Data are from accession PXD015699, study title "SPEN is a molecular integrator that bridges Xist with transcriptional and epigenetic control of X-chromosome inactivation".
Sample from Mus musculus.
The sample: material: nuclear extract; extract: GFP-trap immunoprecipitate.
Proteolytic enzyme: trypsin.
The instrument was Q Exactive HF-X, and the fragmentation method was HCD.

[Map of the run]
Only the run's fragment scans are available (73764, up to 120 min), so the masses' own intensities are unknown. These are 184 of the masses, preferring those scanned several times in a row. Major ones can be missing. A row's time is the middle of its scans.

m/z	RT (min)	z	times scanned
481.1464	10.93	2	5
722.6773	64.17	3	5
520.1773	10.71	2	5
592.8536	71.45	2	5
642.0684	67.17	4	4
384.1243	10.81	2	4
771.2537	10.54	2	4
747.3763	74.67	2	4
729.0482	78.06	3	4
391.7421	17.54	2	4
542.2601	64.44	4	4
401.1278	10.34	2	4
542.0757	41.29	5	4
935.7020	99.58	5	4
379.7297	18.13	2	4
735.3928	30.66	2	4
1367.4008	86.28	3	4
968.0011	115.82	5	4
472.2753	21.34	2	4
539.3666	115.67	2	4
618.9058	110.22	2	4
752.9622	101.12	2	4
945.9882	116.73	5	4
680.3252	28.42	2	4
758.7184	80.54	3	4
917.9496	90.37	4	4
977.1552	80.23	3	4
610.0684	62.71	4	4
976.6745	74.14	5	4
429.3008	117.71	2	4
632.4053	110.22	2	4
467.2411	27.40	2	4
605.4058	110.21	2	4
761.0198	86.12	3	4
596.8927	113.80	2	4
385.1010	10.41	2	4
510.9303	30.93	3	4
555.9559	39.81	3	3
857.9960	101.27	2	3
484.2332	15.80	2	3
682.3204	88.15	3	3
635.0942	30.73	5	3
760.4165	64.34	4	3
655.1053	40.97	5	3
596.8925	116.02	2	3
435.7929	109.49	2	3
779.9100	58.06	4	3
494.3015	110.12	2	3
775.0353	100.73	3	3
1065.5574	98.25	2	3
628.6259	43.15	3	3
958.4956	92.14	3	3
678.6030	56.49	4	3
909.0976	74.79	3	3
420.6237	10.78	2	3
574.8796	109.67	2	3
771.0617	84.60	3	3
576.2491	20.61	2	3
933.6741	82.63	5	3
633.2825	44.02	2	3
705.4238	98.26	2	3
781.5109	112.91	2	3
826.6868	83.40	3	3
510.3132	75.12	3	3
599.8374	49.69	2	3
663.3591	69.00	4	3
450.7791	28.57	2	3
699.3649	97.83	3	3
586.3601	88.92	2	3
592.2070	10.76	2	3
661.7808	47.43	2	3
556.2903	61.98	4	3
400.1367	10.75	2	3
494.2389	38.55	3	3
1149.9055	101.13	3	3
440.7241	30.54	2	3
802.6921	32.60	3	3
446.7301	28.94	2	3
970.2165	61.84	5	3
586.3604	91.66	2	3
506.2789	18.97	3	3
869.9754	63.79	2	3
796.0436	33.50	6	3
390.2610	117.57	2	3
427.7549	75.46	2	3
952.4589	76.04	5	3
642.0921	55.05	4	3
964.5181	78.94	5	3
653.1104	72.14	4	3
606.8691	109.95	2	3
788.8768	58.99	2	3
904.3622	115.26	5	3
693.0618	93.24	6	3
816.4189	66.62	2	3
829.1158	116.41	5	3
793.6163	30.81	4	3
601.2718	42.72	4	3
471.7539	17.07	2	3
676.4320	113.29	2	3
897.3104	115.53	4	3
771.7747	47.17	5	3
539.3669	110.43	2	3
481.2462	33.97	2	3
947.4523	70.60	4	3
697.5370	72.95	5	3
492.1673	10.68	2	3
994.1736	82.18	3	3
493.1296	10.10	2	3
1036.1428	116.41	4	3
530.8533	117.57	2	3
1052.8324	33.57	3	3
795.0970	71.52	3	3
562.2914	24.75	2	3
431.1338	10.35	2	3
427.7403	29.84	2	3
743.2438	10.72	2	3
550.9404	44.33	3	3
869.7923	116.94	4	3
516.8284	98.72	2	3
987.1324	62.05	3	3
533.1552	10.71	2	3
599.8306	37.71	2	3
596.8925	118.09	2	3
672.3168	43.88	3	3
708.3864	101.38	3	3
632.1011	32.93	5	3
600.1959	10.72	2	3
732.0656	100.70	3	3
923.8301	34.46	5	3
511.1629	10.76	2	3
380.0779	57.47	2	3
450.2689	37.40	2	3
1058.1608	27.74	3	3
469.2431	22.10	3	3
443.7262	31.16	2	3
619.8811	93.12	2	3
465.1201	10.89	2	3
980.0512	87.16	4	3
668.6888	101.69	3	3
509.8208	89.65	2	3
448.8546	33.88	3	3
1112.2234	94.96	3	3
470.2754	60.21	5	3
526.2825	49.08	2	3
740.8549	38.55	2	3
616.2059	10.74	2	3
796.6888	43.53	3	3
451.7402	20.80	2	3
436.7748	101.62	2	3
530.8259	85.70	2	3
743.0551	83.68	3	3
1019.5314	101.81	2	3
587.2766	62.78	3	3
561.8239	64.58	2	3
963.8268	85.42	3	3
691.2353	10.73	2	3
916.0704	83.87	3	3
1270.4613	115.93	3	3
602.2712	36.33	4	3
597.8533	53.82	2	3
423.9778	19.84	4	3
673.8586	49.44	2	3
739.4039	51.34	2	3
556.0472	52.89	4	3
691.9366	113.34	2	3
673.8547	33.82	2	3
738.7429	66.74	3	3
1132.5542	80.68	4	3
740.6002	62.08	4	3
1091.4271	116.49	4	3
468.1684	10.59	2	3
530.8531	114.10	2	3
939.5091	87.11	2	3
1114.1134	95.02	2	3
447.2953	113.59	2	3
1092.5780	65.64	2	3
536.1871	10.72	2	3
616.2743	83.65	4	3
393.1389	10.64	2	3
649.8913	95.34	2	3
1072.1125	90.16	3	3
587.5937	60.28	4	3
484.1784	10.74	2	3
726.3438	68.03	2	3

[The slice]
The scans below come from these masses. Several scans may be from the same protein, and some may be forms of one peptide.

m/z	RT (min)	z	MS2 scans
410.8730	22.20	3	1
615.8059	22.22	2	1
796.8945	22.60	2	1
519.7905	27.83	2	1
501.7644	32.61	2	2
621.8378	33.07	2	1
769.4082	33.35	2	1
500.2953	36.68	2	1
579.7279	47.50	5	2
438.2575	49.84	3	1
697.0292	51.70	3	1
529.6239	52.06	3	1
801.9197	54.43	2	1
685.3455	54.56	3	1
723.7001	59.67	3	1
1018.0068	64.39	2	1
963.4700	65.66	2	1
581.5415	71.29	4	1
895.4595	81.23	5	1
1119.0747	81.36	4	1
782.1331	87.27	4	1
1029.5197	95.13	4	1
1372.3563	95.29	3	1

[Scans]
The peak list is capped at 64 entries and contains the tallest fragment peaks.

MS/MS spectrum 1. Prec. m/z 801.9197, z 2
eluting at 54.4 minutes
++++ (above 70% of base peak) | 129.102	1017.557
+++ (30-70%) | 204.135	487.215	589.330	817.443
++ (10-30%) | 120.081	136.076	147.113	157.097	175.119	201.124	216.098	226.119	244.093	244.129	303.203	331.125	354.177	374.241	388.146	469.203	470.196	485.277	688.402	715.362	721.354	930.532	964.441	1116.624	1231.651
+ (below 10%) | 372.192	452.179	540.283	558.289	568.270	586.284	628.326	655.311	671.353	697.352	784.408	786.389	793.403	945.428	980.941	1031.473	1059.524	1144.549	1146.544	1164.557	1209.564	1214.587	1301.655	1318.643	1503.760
Interpreted peaks:
mz,ion
147.113,y1 +K
204.135,y2 +G
303.203,y3 +V
374.241,y4 +A
589.330,y6 +SQ
688.402,y7 +V
817.443,y8 +E
930.532,y9 +L
1017.557,y10 +S
1116.624,y11 +V
1231.651,y12 +D
1503.760,y15 +GSQ
157.097,b2 +VG
244.129,b3 +S
372.192,b4 +Q
487.215,b5 +D
586.284,b6 +V
485.277,y5-NH3
671.353,y13-H2O^2+
715.362,y14-NH3^2+
226.119,b3-H2O
354.177,b4-H2O
469.203,b5-H2O
568.270,b6-H2O
655.311,b7-H2O
129.102,a2
558.289,a6
793.403,p-NH3^2+
201.124,int(SL)
216.098,int(SQ)
244.093,int(QD)
331.125,int(SQD)
388.146,int(GSQD)
Best candidate: VGSQDVSLEVSQAVGK (0.99)
Protein: Terminal nucleotidyltransferase 4B (Tent4b, Q68ED3)

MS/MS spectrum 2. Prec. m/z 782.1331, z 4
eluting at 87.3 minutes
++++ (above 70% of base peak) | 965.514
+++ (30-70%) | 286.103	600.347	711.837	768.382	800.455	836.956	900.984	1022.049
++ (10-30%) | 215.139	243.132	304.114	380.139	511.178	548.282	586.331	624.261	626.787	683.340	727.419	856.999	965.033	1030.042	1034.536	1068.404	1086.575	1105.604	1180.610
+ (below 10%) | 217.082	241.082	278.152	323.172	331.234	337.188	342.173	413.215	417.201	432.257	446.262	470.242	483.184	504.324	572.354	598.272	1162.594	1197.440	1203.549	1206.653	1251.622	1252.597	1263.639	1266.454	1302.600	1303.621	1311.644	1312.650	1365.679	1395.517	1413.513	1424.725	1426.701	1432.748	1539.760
Interpreted peaks:
mz,ion
331.234,y3 +ALK
446.262,y4 +D
800.455,y14^2+
856.999,y15^2+ +I
965.033,y17^2+ +SE
1251.622,y22^2+
380.139,b3 +[Gln->pyro-Glu]-QMH
511.178,b4 +M
624.261,b5 +I
1068.404,b9
1197.440,b10 +E
1413.513,b12 +SE
1266.454,b11-H2O
1395.517,b12-H2O
483.184,a4
Best candidate: [Gln->pyro-Glu]-QMHMIGEEEESEIFGLRFPLSHVDALK (0.90)
Protein: Ribosomal oxygenase 2 (Riox2, Q8CD15)

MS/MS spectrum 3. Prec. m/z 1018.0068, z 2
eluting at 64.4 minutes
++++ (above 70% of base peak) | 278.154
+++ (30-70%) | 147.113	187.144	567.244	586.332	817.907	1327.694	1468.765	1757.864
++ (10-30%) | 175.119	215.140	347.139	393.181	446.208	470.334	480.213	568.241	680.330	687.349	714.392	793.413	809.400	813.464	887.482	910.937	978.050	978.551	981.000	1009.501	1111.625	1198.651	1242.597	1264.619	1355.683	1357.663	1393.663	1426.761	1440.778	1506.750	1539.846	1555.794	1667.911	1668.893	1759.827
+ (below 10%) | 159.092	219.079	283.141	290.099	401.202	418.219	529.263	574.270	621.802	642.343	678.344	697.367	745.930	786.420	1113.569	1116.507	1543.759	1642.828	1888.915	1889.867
Interpreted peaks:
mz,ion
147.113,y1 +K
278.154,y2 +M
393.181,y3 +D
480.213,y4 +S
567.244,y5 +S
680.330,y6 +L
793.413,y7 +L
1264.619,y11
1393.663,y12 +E
1506.750,y13 +L
817.907,y14^2+ +Q
910.937,y16^2+ +AD
215.140,b2 +TL
401.202,b4 +AD
529.263,b5 +Q
642.343,b6 +L
1242.597,b11
621.802,b11^2+
1355.683,b12 +L
678.344,b12^2+
1468.765,b13 +L
1555.794,b14 +S
1642.828,b15 +S
1757.864,b16 +D
809.400,y14-NH3^2+
187.144,a2
1327.694,a12
1440.778,a13
1009.501,p-NH3^2+
290.099,int(SSD)
Best candidate: TLADQLEGREELLSSDMK (0.99)
Protein: Ribosomal oxygenase 2 (Riox2, Q8CD15)

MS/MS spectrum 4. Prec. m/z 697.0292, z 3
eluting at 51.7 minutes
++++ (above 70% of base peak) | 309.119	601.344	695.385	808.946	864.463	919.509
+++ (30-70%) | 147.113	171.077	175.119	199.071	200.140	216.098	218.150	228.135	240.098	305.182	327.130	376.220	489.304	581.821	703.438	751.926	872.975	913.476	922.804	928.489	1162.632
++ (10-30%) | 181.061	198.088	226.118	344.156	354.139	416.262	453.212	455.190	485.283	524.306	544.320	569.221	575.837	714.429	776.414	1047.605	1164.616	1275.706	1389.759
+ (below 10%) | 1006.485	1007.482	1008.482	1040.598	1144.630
Interpreted peaks:
mz,ion
147.113,y1 +K
218.150,y2 +A
305.182,y3 +S
376.220,y4 +A
489.304,y5 +L
703.438,y7 +TL
919.509,y9 +DT
1047.605,y10 +K
524.306,y10^2+
1162.632,y11 +D
581.821,y11^2+
1275.706,y12 +I
1389.759,y13 +N
695.385,y13^2+
751.926,y14^2+ +L
808.946,y15^2+ +N
872.975,y16^2+ +Q
200.140,y2-H2O
1144.630,y11-H2O
864.463,y16-NH3^2+
928.489,y17-NH3^2+
199.071,b2-H2O
327.130,b3-H2O
455.190,b4-H2O
198.088,int(SQ-H2O)
216.098,int(SQ)
228.135,int(NL)
344.156,int(SQQ)
Best candidate: ESQQNLNIDKDTTLLASAK (0.99)
Protein: Hyaluronan mediated motility receptor (Hmmr, Q00547)

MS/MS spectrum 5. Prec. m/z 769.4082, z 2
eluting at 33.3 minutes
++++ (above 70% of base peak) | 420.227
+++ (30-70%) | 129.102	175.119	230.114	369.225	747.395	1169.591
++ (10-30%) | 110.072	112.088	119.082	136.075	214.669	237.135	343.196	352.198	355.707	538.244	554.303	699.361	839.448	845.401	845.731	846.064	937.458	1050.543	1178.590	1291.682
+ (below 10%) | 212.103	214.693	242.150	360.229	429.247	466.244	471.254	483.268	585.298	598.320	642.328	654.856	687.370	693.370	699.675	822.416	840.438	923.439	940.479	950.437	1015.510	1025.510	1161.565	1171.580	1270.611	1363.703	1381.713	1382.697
Interpreted peaks:
mz,ion
175.119,y1 +R
369.225,y3 +PP
483.268,y4 +N
554.303,y5 +A
355.707,y6^2+ +R
839.448,y7 +E
420.227,y7^2+
598.320,y10^2+ +QLD
654.856,y11^2+ +L
230.114,b2 +TQ
343.196,b3 +L
471.254,b4 +Q
699.361,b6 +LD
1169.591,b10
585.298,b10^2+
1363.703,b12 +PP
352.198,y3-NH3
466.244,y4-NH3
693.370,y6-NH3
822.416,y7-NH3
937.458,y8-NH3
1050.543,y9-NH3
1178.590,y10-NH3
1291.682,y11-NH3
212.103,b2-H2O
242.150,int(QL)
112.088,imm. R-NH3
Best candidate: TQLQLDERANPPR (0.99)
Protein: Tricarboxylate transport protein, mitochondrial (Slc25a1, Q8JZU2)

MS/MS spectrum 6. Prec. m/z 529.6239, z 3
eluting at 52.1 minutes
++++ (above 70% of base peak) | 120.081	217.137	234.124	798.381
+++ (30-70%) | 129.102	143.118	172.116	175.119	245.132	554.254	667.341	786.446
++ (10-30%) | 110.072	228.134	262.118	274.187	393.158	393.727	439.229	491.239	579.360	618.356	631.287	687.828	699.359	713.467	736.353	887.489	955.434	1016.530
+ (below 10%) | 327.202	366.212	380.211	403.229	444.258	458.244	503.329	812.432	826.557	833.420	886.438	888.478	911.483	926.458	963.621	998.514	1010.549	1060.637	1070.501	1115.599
Interpreted peaks:
mz,ion
503.329,y4
618.356,y5 +D
786.446,y7 +PA
393.727,y7^2+
887.489,y8 +T
1016.530,y9 +E
1115.599,y10 +V
245.132,b2 +ML
129.102,y1-H2O
998.514,y9-H2O
217.137,a2
327.202,int(LNV)
Best candidate: MLLNVETPADVTRK (0.99)
Protein: Ribosomal oxygenase 2 (Riox2, Q8CD15)
Probably co-isolated: NFMIDTYR (2+), giving y1 175.119, b2 262.118, b3 393.158, y3 439.229, y4 554.254, y5 667.341, y6 798.381

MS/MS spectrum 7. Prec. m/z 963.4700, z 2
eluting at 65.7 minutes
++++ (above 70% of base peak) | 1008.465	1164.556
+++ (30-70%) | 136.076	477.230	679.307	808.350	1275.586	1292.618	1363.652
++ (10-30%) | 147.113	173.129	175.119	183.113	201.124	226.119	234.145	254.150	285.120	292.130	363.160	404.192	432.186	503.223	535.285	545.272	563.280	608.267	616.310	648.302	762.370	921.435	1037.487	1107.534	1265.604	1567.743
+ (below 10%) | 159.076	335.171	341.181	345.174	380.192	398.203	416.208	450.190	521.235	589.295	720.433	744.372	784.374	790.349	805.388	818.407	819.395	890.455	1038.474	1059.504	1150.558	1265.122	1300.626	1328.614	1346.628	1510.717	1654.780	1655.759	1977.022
Interpreted peaks:
mz,ion
147.113,y1 +K
234.145,y2 +S
477.230,y4 +NE
608.267,y5 +M
679.307,y6 +A
808.350,y7 +E
921.435,y8 +I
1008.465,y9 +S
1107.534,y10 +V
1164.556,y11 +G
1292.618,y12 +Q
1363.652,y13 +A
1510.717,y14 +F
1567.743,y15 +G
784.374,y15^2+
1654.780,y16 +S
201.124,b2 +LS
563.280,b6
762.370,b8 +AQ
819.395,b9 +G
345.174,y3-H2O
1275.586,y12-NH3
1346.628,y13-NH3
183.113,b2-H2O
254.150,b3-H2O
341.181,b4-H2O
398.203,b5-H2O
545.272,b6-H2O
616.310,b7-H2O
744.372,b8-H2O
173.129,a2
535.285,a6
159.076,int(SA)
292.130,int(SGF)
404.192,int(GFAQ)
Best candidate: LSASGFAQGVSIEAMNESK (0.99)
Protein: INO80 complex subunit C (Ino80c, Q8BHA0)

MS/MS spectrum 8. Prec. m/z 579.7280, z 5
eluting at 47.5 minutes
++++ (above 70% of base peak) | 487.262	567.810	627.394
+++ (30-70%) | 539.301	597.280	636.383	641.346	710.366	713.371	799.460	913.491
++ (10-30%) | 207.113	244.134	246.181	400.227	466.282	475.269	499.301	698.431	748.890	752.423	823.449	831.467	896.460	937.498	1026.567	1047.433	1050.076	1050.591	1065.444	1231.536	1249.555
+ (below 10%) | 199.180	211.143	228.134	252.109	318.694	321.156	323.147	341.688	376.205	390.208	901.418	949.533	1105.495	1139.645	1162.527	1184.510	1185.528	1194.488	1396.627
Interpreted peaks:
mz,ion
390.208,y3 +QSR
487.262,y4 +P
244.134,y4^2+
831.467,b15^2+
1050.076,b20^2+
913.491,b9-H2O
1026.567,b10-H2O
1139.645,b11-H2O
Best candidate: TRPPPPPSTLLRPHNPPGSVPIVPQSR (0.60)
Protein: Zinc finger protein 48 (Znf48, Q3US17), if the peptide is right

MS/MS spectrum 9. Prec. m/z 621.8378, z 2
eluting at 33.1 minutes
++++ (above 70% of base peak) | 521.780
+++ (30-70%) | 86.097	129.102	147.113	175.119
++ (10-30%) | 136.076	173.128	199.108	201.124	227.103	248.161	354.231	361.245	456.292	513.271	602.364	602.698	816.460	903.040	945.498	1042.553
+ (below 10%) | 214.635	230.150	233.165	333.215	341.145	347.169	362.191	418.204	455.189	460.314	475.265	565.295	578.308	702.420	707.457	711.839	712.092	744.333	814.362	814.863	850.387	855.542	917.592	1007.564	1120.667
Interpreted peaks:
mz,ion
147.113,y1 +K
248.161,y2 +T
361.245,y3 +L
460.314,y4 +V
702.420,y6 +NQ
816.460,y7 +N
945.498,y8 +E
1042.553,y9 +P
521.780,y9^2+
565.295,y10^2+ +S
201.124,b2 +LS
129.102,y1-H2O
230.150,y2-H2O
513.271,y9-NH3^2+
173.128,a2
199.108,int(PE-CO)
227.103,int(PE)
341.145,int(PEN)
455.189,int(PENN)
86.097,imm. L/I
Best candidate: LSPENNQVLTK (0.99)
Protein: Transcription initiation factor TFIID subunit 12 (Taf12, Q8VE65)

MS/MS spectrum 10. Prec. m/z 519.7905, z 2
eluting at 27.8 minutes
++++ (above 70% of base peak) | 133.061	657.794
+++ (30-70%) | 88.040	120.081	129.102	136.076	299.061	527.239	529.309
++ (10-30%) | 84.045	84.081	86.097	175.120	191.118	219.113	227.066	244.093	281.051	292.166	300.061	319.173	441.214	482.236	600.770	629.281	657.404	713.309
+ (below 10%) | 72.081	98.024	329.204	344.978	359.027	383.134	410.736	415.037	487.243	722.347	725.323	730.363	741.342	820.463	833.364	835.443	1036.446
Interpreted peaks:
mz,ion
175.120,y1 +R
529.309,y5
657.404,y6 +K
329.204,y6^2+
820.463,y7 +Y
410.736,y7^2+
219.113,b2 +AF
191.118,a2
72.081,imm. V
84.081,imm. K-NH3
120.081,imm. F
136.076,imm. Y
Best candidate: AFYKGTVPR (0.98)
Protein: Tricarboxylate transport protein, mitochondrial (Slc25a1, Q8JZU2)

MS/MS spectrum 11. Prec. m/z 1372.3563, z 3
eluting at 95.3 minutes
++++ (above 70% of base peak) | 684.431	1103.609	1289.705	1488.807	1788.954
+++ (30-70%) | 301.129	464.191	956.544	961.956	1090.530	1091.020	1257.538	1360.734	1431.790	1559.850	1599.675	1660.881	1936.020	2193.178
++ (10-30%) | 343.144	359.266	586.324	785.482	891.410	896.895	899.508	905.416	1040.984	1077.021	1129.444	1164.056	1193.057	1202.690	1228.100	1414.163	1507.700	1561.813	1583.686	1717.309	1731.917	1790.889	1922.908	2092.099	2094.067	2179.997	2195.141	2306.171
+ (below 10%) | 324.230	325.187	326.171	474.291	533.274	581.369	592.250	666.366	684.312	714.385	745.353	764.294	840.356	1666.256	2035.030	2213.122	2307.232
Interpreted peaks:
mz,ion
359.266,y3 +VIK
474.291,y4 +D
684.431,y6 +PL
785.482,y7 +T
899.508,y8 +N
956.544,y9 +G
1103.609,y10 +F
1202.690,y11 +V
1289.705,y12 +S
1360.734,y13 +A
1431.790,y14 +A
1488.807,y15 +G
1559.850,y16 +A
1660.881,y17 +T
1731.917,y18 +A
1788.954,y19 +G
1936.020,y20 +F
2092.099,y22 +GV
2193.178,y23 +T
301.129,b2 +NW
464.191,b3 +Y
592.250,b4 +Q
764.294,b6 +GD
1129.444,b9 +NHN
1257.538,b10 +K
1599.675,b13 +PMN
905.416,b15^2+ +PL
1922.908,b16 +I
961.956,b16^2+
1040.984,b18^2+ +TG
2179.997,b19 +V
1090.530,b19^2+
1164.056,b20^2+ +F
1228.100,b22^2+ +GA
840.356,b14-NH3^2+
896.895,b15-NH3^2+
324.230,int(PLI)
325.187,int(NPL)
326.171,int(PLD)
343.144,int(PMN)
581.369,int(PLITGV)
666.366,int(PMNPLI)
Best candidate: NWYQGDNHNKPMNPLITGVFGATAGAASVFGNTPLDVIK (0.99)
Protein: Tricarboxylate transport protein, mitochondrial (Slc25a1, Q8JZU2)

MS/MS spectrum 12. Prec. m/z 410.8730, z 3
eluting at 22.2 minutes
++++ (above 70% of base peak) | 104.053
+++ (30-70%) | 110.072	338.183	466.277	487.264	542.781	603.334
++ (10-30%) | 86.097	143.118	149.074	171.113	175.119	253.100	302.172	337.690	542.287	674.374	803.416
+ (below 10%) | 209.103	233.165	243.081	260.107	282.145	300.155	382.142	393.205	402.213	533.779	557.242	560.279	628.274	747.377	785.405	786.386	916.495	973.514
Interpreted peaks: no ion series assigned
Best candidate: no confident match

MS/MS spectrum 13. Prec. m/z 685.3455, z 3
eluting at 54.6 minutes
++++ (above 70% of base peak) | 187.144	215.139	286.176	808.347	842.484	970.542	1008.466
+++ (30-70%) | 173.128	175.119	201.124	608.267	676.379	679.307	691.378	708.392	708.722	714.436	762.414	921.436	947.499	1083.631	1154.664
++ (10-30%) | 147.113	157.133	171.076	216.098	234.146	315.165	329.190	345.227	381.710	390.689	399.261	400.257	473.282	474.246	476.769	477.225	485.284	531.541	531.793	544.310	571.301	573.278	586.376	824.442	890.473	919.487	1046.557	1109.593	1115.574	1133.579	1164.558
Against scan 7, the neutral mass is about 128.09 Da heavier. Recurring here: that scan's y2, y4, y5, y6, y7, y8, y9 and y11. Moved by the same mass: scan 7's b6 to 691.378 (b7 here), b8 to 890.473 (b9 here), b9 to 947.499 (b10 here).
Interpreted peaks:
mz,ion
147.113,y1 +K
234.146,y2 +S
477.225,y4 +NE
608.267,y5 +M
679.307,y6 +A
808.347,y7 +E
921.436,y8 +I
1008.466,y9 +S
1164.558,y11 +GV
400.257,b4
544.310,b6 +SG
691.378,b7 +F
762.414,b8 +A
381.710,b8^2+
890.473,b9 +Q
947.499,b10 +G
474.246,b10^2+
1046.557,b11 +V
1133.579,b12 +S
1115.574,b12-H2O
216.098,int(ASG)
Best candidate: KLSASGFAQGVSIEAMNESK (0.99)
Protein: INO80 complex subunit C (Ino80c, Q8BHA0)

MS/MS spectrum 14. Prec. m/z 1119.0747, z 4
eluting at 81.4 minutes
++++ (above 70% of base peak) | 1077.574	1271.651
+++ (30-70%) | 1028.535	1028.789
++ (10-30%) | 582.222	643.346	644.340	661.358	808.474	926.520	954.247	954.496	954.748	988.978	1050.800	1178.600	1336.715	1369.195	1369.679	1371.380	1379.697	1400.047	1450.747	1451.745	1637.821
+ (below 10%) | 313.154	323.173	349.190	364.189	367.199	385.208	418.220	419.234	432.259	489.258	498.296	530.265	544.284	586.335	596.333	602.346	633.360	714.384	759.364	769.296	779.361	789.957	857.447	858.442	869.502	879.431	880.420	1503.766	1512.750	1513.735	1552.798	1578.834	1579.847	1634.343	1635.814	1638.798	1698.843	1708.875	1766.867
Interpreted peaks:
mz,ion
419.234,y3 +FPR
808.474,y6 +LLY
1077.574,y9 +PGD
789.957,y13^2+
364.189,b3 +LYS
661.358,b6 +PTV
1271.651,b23^2+
1698.843,b30^2+
544.284,b5-H2O
643.346,b6-H2O
1512.750,b27-H2O^2+
1766.867,b32-H2O^2+
633.360,a6
385.208,int(SPTV)
Best candidate: LYSPTVPLAHEYSVESEDRIGTPTHDFLLKPGDLLYFPR (0.60)
Protein: Ribosomal oxygenase 2 (Riox2, Q8CD15), if the peptide is right

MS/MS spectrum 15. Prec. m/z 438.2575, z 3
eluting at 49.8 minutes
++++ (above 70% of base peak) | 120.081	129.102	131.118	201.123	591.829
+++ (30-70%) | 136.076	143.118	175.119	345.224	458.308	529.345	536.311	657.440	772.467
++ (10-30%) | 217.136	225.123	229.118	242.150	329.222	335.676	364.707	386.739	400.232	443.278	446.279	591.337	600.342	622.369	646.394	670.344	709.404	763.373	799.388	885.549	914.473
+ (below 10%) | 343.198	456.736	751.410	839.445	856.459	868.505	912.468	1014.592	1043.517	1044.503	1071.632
Interpreted peaks:
mz,ion
175.119,y1 +R
345.224,y3 +GI
458.308,y4 +L
529.345,y5 +A
657.440,y6 +K
329.222,y6^2+
772.467,y7 +D
386.739,y7^2+
885.549,y8 +L
443.278,y8^2+
1014.592,y9 +E
536.311,y10^2+ +G
600.342,y11^2+ +Q
242.150,b2 +LQ
591.337,y11-H2O^2+
591.829,y11-NH3^2+
225.123,b2-NH3
201.123,int(LD-CO)
229.118,int(LD)
Best candidate: LQGELDKALGIR (0.99)
Protein: Hyaluronan mediated motility receptor (Hmmr, Q00547)

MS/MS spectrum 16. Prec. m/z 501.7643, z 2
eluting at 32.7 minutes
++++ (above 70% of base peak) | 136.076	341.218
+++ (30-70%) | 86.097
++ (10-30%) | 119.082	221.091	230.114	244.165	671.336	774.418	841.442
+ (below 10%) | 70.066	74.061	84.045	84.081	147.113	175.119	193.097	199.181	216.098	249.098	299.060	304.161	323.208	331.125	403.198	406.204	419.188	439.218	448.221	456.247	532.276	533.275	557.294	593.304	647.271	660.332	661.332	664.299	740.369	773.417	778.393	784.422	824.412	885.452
Compared with scan 5, this peptide measures about 535.29 Da lighter. The peaks in common include scan 5's b2 and y1. Moved by the same mass: scan 5's y7 to 304.161 (y2 here).
Interpreted peaks:
mz,ion
175.119,y1 +R
304.161,y2 +E
419.188,y3 +D
532.276,y4 +L
660.332,y5 +Q
773.417,y6 +L
230.114,b2 +TQ
74.061,a1
84.045,imm. E-H2O
86.097,imm. L/I
Best candidate: TQLQLDER (0.99)
Protein: Tricarboxylate transport protein, mitochondrial (Slc25a1, Q8JZU2)

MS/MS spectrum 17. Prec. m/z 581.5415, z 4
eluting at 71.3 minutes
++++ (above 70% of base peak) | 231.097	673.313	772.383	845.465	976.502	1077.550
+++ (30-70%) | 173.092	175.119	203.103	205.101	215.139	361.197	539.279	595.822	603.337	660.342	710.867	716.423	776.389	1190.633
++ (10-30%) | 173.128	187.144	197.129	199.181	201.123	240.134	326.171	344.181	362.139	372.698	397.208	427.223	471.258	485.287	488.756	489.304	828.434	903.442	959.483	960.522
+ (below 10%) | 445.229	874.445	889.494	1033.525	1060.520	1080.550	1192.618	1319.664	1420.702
Interpreted peaks:
mz,ion
175.119,y1 +R
361.197,y2 +W
603.337,y4 +NK
716.423,y5 +I
845.465,y6 +E
976.502,y7 +M
488.756,y7^2+
326.171,y7^3+
1077.550,y8 +T
539.279,y8^2+
1190.633,y9 +L
595.822,y9^2+
1319.664,y10 +E
660.342,y10^2+
710.867,y11^2+ +T
776.389,y12^2+ +M
173.092,b2 +TA
673.313,b6
772.383,b7 +V
828.434,y6-NH3
959.483,y7-NH3
1060.520,y8-NH3
187.144,int(LT-CO)
197.129,int(LT-H2O)
203.103,int(TE-CO)
215.139,int(LT)
231.097,int(TE)
344.181,int(TEL)
362.139,int(MTE)
445.229,int(TELT)
471.258,int(KENV)
Best candidate: TAEKENVMTELTMEINKWR (0.99)
Protein: Hyaluronan mediated motility receptor (Hmmr, Q00547)

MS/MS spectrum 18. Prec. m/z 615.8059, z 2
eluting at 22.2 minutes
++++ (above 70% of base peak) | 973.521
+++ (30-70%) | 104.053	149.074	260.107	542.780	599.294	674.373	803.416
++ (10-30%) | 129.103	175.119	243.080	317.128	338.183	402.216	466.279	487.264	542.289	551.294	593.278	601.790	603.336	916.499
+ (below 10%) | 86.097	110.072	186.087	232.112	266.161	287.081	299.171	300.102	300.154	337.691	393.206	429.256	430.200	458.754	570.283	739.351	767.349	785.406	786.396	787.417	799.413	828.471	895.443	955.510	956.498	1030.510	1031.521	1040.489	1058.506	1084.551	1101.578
Interpreted peaks: no ion series assigned
Best candidate: no reliable match

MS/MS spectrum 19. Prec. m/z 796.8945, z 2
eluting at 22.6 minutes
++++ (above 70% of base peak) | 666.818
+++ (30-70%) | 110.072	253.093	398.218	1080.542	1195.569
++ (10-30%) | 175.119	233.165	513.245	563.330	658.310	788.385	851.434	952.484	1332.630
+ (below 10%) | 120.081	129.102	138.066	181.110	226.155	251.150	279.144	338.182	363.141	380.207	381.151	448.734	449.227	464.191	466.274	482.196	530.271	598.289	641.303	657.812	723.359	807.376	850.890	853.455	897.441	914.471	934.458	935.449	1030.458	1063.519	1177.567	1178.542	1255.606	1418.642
Interpreted peaks:
mz,ion
175.119,y1 +R
338.182,y2 +Y
466.274,y3 +K
563.330,y4 +P
851.434,y7 +SSN
952.484,y8 +T
1080.542,y9 +Q
1195.569,y10 +D
598.289,y10^2+
1332.630,y11 +H
666.818,y11^2+
723.359,y12^2+ +I
398.218,b3 +FIH
513.245,b4 +D
641.303,b5 +Q
1030.458,b9
1255.606,b11 +PK
935.449,y8-NH3
1063.519,y9-NH3
1177.567,y10-H2O
1178.542,y10-NH3
657.812,y11-H2O^2+
658.310,y11-NH3^2+
380.207,b3-H2O
233.165,a2
788.385,p-NH3^2+
226.155,int(PK)
251.150,int(IH)
253.093,int(HD)
381.151,int(HDQ)
482.196,int(HDQT)
110.072,imm. H
120.081,imm. F
Best candidate: FIHDQTSSNPKYR (0.99)
Protein: Tricarboxylate transport protein, mitochondrial (Slc25a1, Q8JZU2)

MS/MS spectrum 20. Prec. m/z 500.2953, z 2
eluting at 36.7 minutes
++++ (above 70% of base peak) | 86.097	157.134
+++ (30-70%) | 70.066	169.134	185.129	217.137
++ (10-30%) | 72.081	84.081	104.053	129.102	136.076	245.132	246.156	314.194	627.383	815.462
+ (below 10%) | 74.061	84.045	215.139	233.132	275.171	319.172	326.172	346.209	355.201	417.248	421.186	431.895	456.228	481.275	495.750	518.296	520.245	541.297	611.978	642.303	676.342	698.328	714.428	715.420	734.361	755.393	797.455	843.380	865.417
Interpreted peaks:
mz,ion
275.171,y3 +GAK
346.209,y4 +A
417.248,y5 +A
627.383,y7 +PL
314.194,y7^2+
815.462,y9 +TS
185.129,b2 +AI
129.102,y1-H2O
797.455,y9-H2O
355.201,b4-H2O
157.134,a2
215.139,int(IT)
481.275,int(PLAAGA)
70.066,imm. P
74.061,imm. T
84.081,imm. K-NH3
86.097,imm. L/I
Best candidate: AITSPLAAGAK (0.99)
Protein: High mobility group protein 2-like 1 (Hmgxb4, Q80Y32)

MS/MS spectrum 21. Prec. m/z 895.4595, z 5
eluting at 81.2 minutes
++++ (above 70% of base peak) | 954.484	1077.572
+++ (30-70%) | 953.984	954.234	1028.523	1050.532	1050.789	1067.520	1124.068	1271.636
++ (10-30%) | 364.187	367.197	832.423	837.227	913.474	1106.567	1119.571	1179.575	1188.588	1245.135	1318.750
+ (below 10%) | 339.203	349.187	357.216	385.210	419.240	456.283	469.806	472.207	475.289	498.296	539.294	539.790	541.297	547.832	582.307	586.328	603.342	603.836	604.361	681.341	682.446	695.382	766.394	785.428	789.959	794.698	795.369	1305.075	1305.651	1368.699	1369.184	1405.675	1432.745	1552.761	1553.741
Interpreted peaks:
mz,ion
419.240,y3 +FPR
582.307,y4 +Y
695.382,y5 +L
1077.572,y9
539.294,y9^2+
603.342,y10^2+ +K
1318.750,y11 +L
789.959,y13^2+ +FL
364.187,b3 +LYS
1271.636,b23^2+
385.210,int(SPTV)
Best candidate: LYSPTVPLAHEYSVESEDRIGTPTHDFLLKPGDLLYFPR (0.60)
Protein: Ribosomal oxygenase 2 (Riox2, Q8CD15), if the peptide is right

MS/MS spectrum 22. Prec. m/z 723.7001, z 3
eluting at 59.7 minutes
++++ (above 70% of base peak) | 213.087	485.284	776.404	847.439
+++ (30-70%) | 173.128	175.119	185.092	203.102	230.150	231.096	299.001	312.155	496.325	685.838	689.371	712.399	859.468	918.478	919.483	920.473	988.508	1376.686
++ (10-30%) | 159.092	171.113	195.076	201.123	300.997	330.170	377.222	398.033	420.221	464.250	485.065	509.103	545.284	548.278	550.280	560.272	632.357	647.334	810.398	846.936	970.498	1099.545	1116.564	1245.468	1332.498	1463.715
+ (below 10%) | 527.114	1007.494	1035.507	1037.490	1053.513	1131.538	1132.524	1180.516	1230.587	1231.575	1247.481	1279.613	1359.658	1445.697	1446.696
Interpreted peaks:
mz,ion
496.325,y4
712.399,y6 +TD
859.468,y7 +F
988.508,y8 +E
1116.564,y9 +Q
1279.613,y10 +Y
1376.686,y11 +P
1463.715,y12 +S
846.936,y14^2+ +TK
920.473,y15^2+ +F
231.096,b2 +ET
330.170,b3 +V
1053.513,b9
970.498,y8-H2O
1099.545,y9-NH3
550.280,y9-NH3^2+
1359.658,y11-NH3
1445.697,y12-H2O
1446.696,y12-NH3
213.087,b2-H2O
312.155,b3-H2O
560.272,b5-H2O
1035.507,b9-H2O
203.102,a2
377.222,int(FTK)
464.250,int(FTKS)
Best candidate: ETVFTKSPYQEFTDHLVK (0.99)
Protein: Small ribosomal subunit protein uS5 (Rps2, P25444)

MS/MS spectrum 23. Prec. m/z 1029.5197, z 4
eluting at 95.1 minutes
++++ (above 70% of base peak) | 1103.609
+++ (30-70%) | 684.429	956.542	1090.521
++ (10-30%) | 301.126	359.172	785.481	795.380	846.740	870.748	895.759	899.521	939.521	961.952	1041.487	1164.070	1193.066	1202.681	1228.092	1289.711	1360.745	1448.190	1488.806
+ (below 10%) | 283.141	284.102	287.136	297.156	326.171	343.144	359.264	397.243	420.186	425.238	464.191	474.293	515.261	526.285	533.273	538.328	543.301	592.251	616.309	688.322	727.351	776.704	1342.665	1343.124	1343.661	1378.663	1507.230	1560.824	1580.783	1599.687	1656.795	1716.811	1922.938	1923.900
The same neutral mass as scan 11, at another charge and at about the same time. Shared peaks include scan 11's y7, y8, y9, y10, y11, y12, y13 and y15.
Interpreted peaks:
mz,ion
359.264,y3 +VIK
474.293,y4 +D
684.429,y6 +PL
785.481,y7 +T
899.521,y8 +N
956.542,y9 +G
1103.609,y10 +F
1202.681,y11 +V
1289.711,y12 +S
1360.745,y13 +A
1488.806,y15 +GA
301.126,b2 +NW
464.191,b3 +Y
592.251,b4 +Q
1599.687,b13
961.952,b16^2+ +PLI
1090.521,b19^2+ +TGV
727.351,b19^3+
795.380,b21^3+ +FG
1228.092,b22^2+ +A
939.521,y9-NH3
543.301,y10-H2O^2+
284.102,b2-NH3
1448.190,b28-H2O^2+
1656.795,b32-H2O^2+
287.136,int(GAAS)
326.171,int(PLD)
343.144,int(PMN)
420.186,int(FGNT)
425.238,int(PLDV)
538.328,int(PLDVI)
Best candidate: NWYQGDNHNKPMNPLITGVFGATAGAASVFGNTPLDVIK (0.99)
Protein: Tricarboxylate transport protein, mitochondrial (Slc25a1, Q8JZU2)

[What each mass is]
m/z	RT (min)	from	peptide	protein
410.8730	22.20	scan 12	unlabelled	-
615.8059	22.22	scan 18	unlabelled	-
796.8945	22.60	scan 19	FIHDQTSSNPKYR	Slc25a1
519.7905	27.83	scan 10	AFYKGTVPR	Slc25a1
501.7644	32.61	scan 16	TQLQLDER	Slc25a1
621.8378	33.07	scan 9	LSPENNQVLTK	Taf12
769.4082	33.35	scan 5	TQLQLDERANPPR	Slc25a1
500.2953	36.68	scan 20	AITSPLAAGAK	Hmgxb4
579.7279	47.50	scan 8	TRPPPPPSTLLRPHNPPGSVPIVPQSR (uncertain)	Znf48, if the peptide is right
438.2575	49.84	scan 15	LQGELDKALGIR	Hmmr
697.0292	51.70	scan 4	ESQQNLNIDKDTTLLASAK	Hmmr
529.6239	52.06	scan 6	MLLNVETPADVTRK	Riox2
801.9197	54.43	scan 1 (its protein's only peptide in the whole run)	VGSQDVSLEVSQAVGK	Tent4b (rests on one peptide)
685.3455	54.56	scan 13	KLSASGFAQGVSIEAMNESK	Ino80c
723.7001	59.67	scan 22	ETVFTKSPYQEFTDHLVK	Rps2
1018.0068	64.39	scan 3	TLADQLEGREELLSSDMK	Riox2
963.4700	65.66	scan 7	LSASGFAQGVSIEAMNESK	Ino80c
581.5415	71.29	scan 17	TAEKENVMTELTMEINKWR	Hmmr
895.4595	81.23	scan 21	LYSPTVPLAHEYSVESEDRIGTPTHDFLLKPGDLLYFPR (uncertain)	Riox2, if the peptide is right
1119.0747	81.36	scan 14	LYSPTVPLAHEYSVESEDRIGTPTHDFLLKPGDLLYFPR (uncertain)	Riox2, if the peptide is right
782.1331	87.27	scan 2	[Gln->pyro-Glu]-QMHMIGEEEESEIFGLRFPLSHVDALK	Riox2
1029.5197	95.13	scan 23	NWYQGDNHNKPMNPLITGVFGATAGAASVFGNTPLDVIK	Slc25a1
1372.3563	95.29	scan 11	NWYQGDNHNKPMNPLITGVFGATAGAASVFGNTPLDVIK	Slc25a1

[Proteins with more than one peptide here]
- Scans 2, 3 and 6: 3 peptides of Ribosomal oxygenase 2 (Riox2, Q8CD15). These scans cover residues 294-307, 314-331 and 402-428 of its 465 residues. Scans 14 and 21 may belong here too.
- Scans 4, 15 and 17: 3 peptides of Hyaluronan mediated motility receptor (Hmmr, Q00547). These scans cover residues 49-67, 646-664 and 756-767 of its 794 residues.
- Scans 5, 10, 11, 16, 19 and 23: 5 peptides of Tricarboxylate transport protein, mitochondrial (Slc25a1, Q8JZU2). These scans cover residues 51-63, 150-162, 207-245 and 274-282 of its 311 residues.
- Scans 7 and 13: 2 peptides of INO80 complex subunit C (Ino80c, Q8BHA0). These scans cover residues 43-62 of its 191 residues.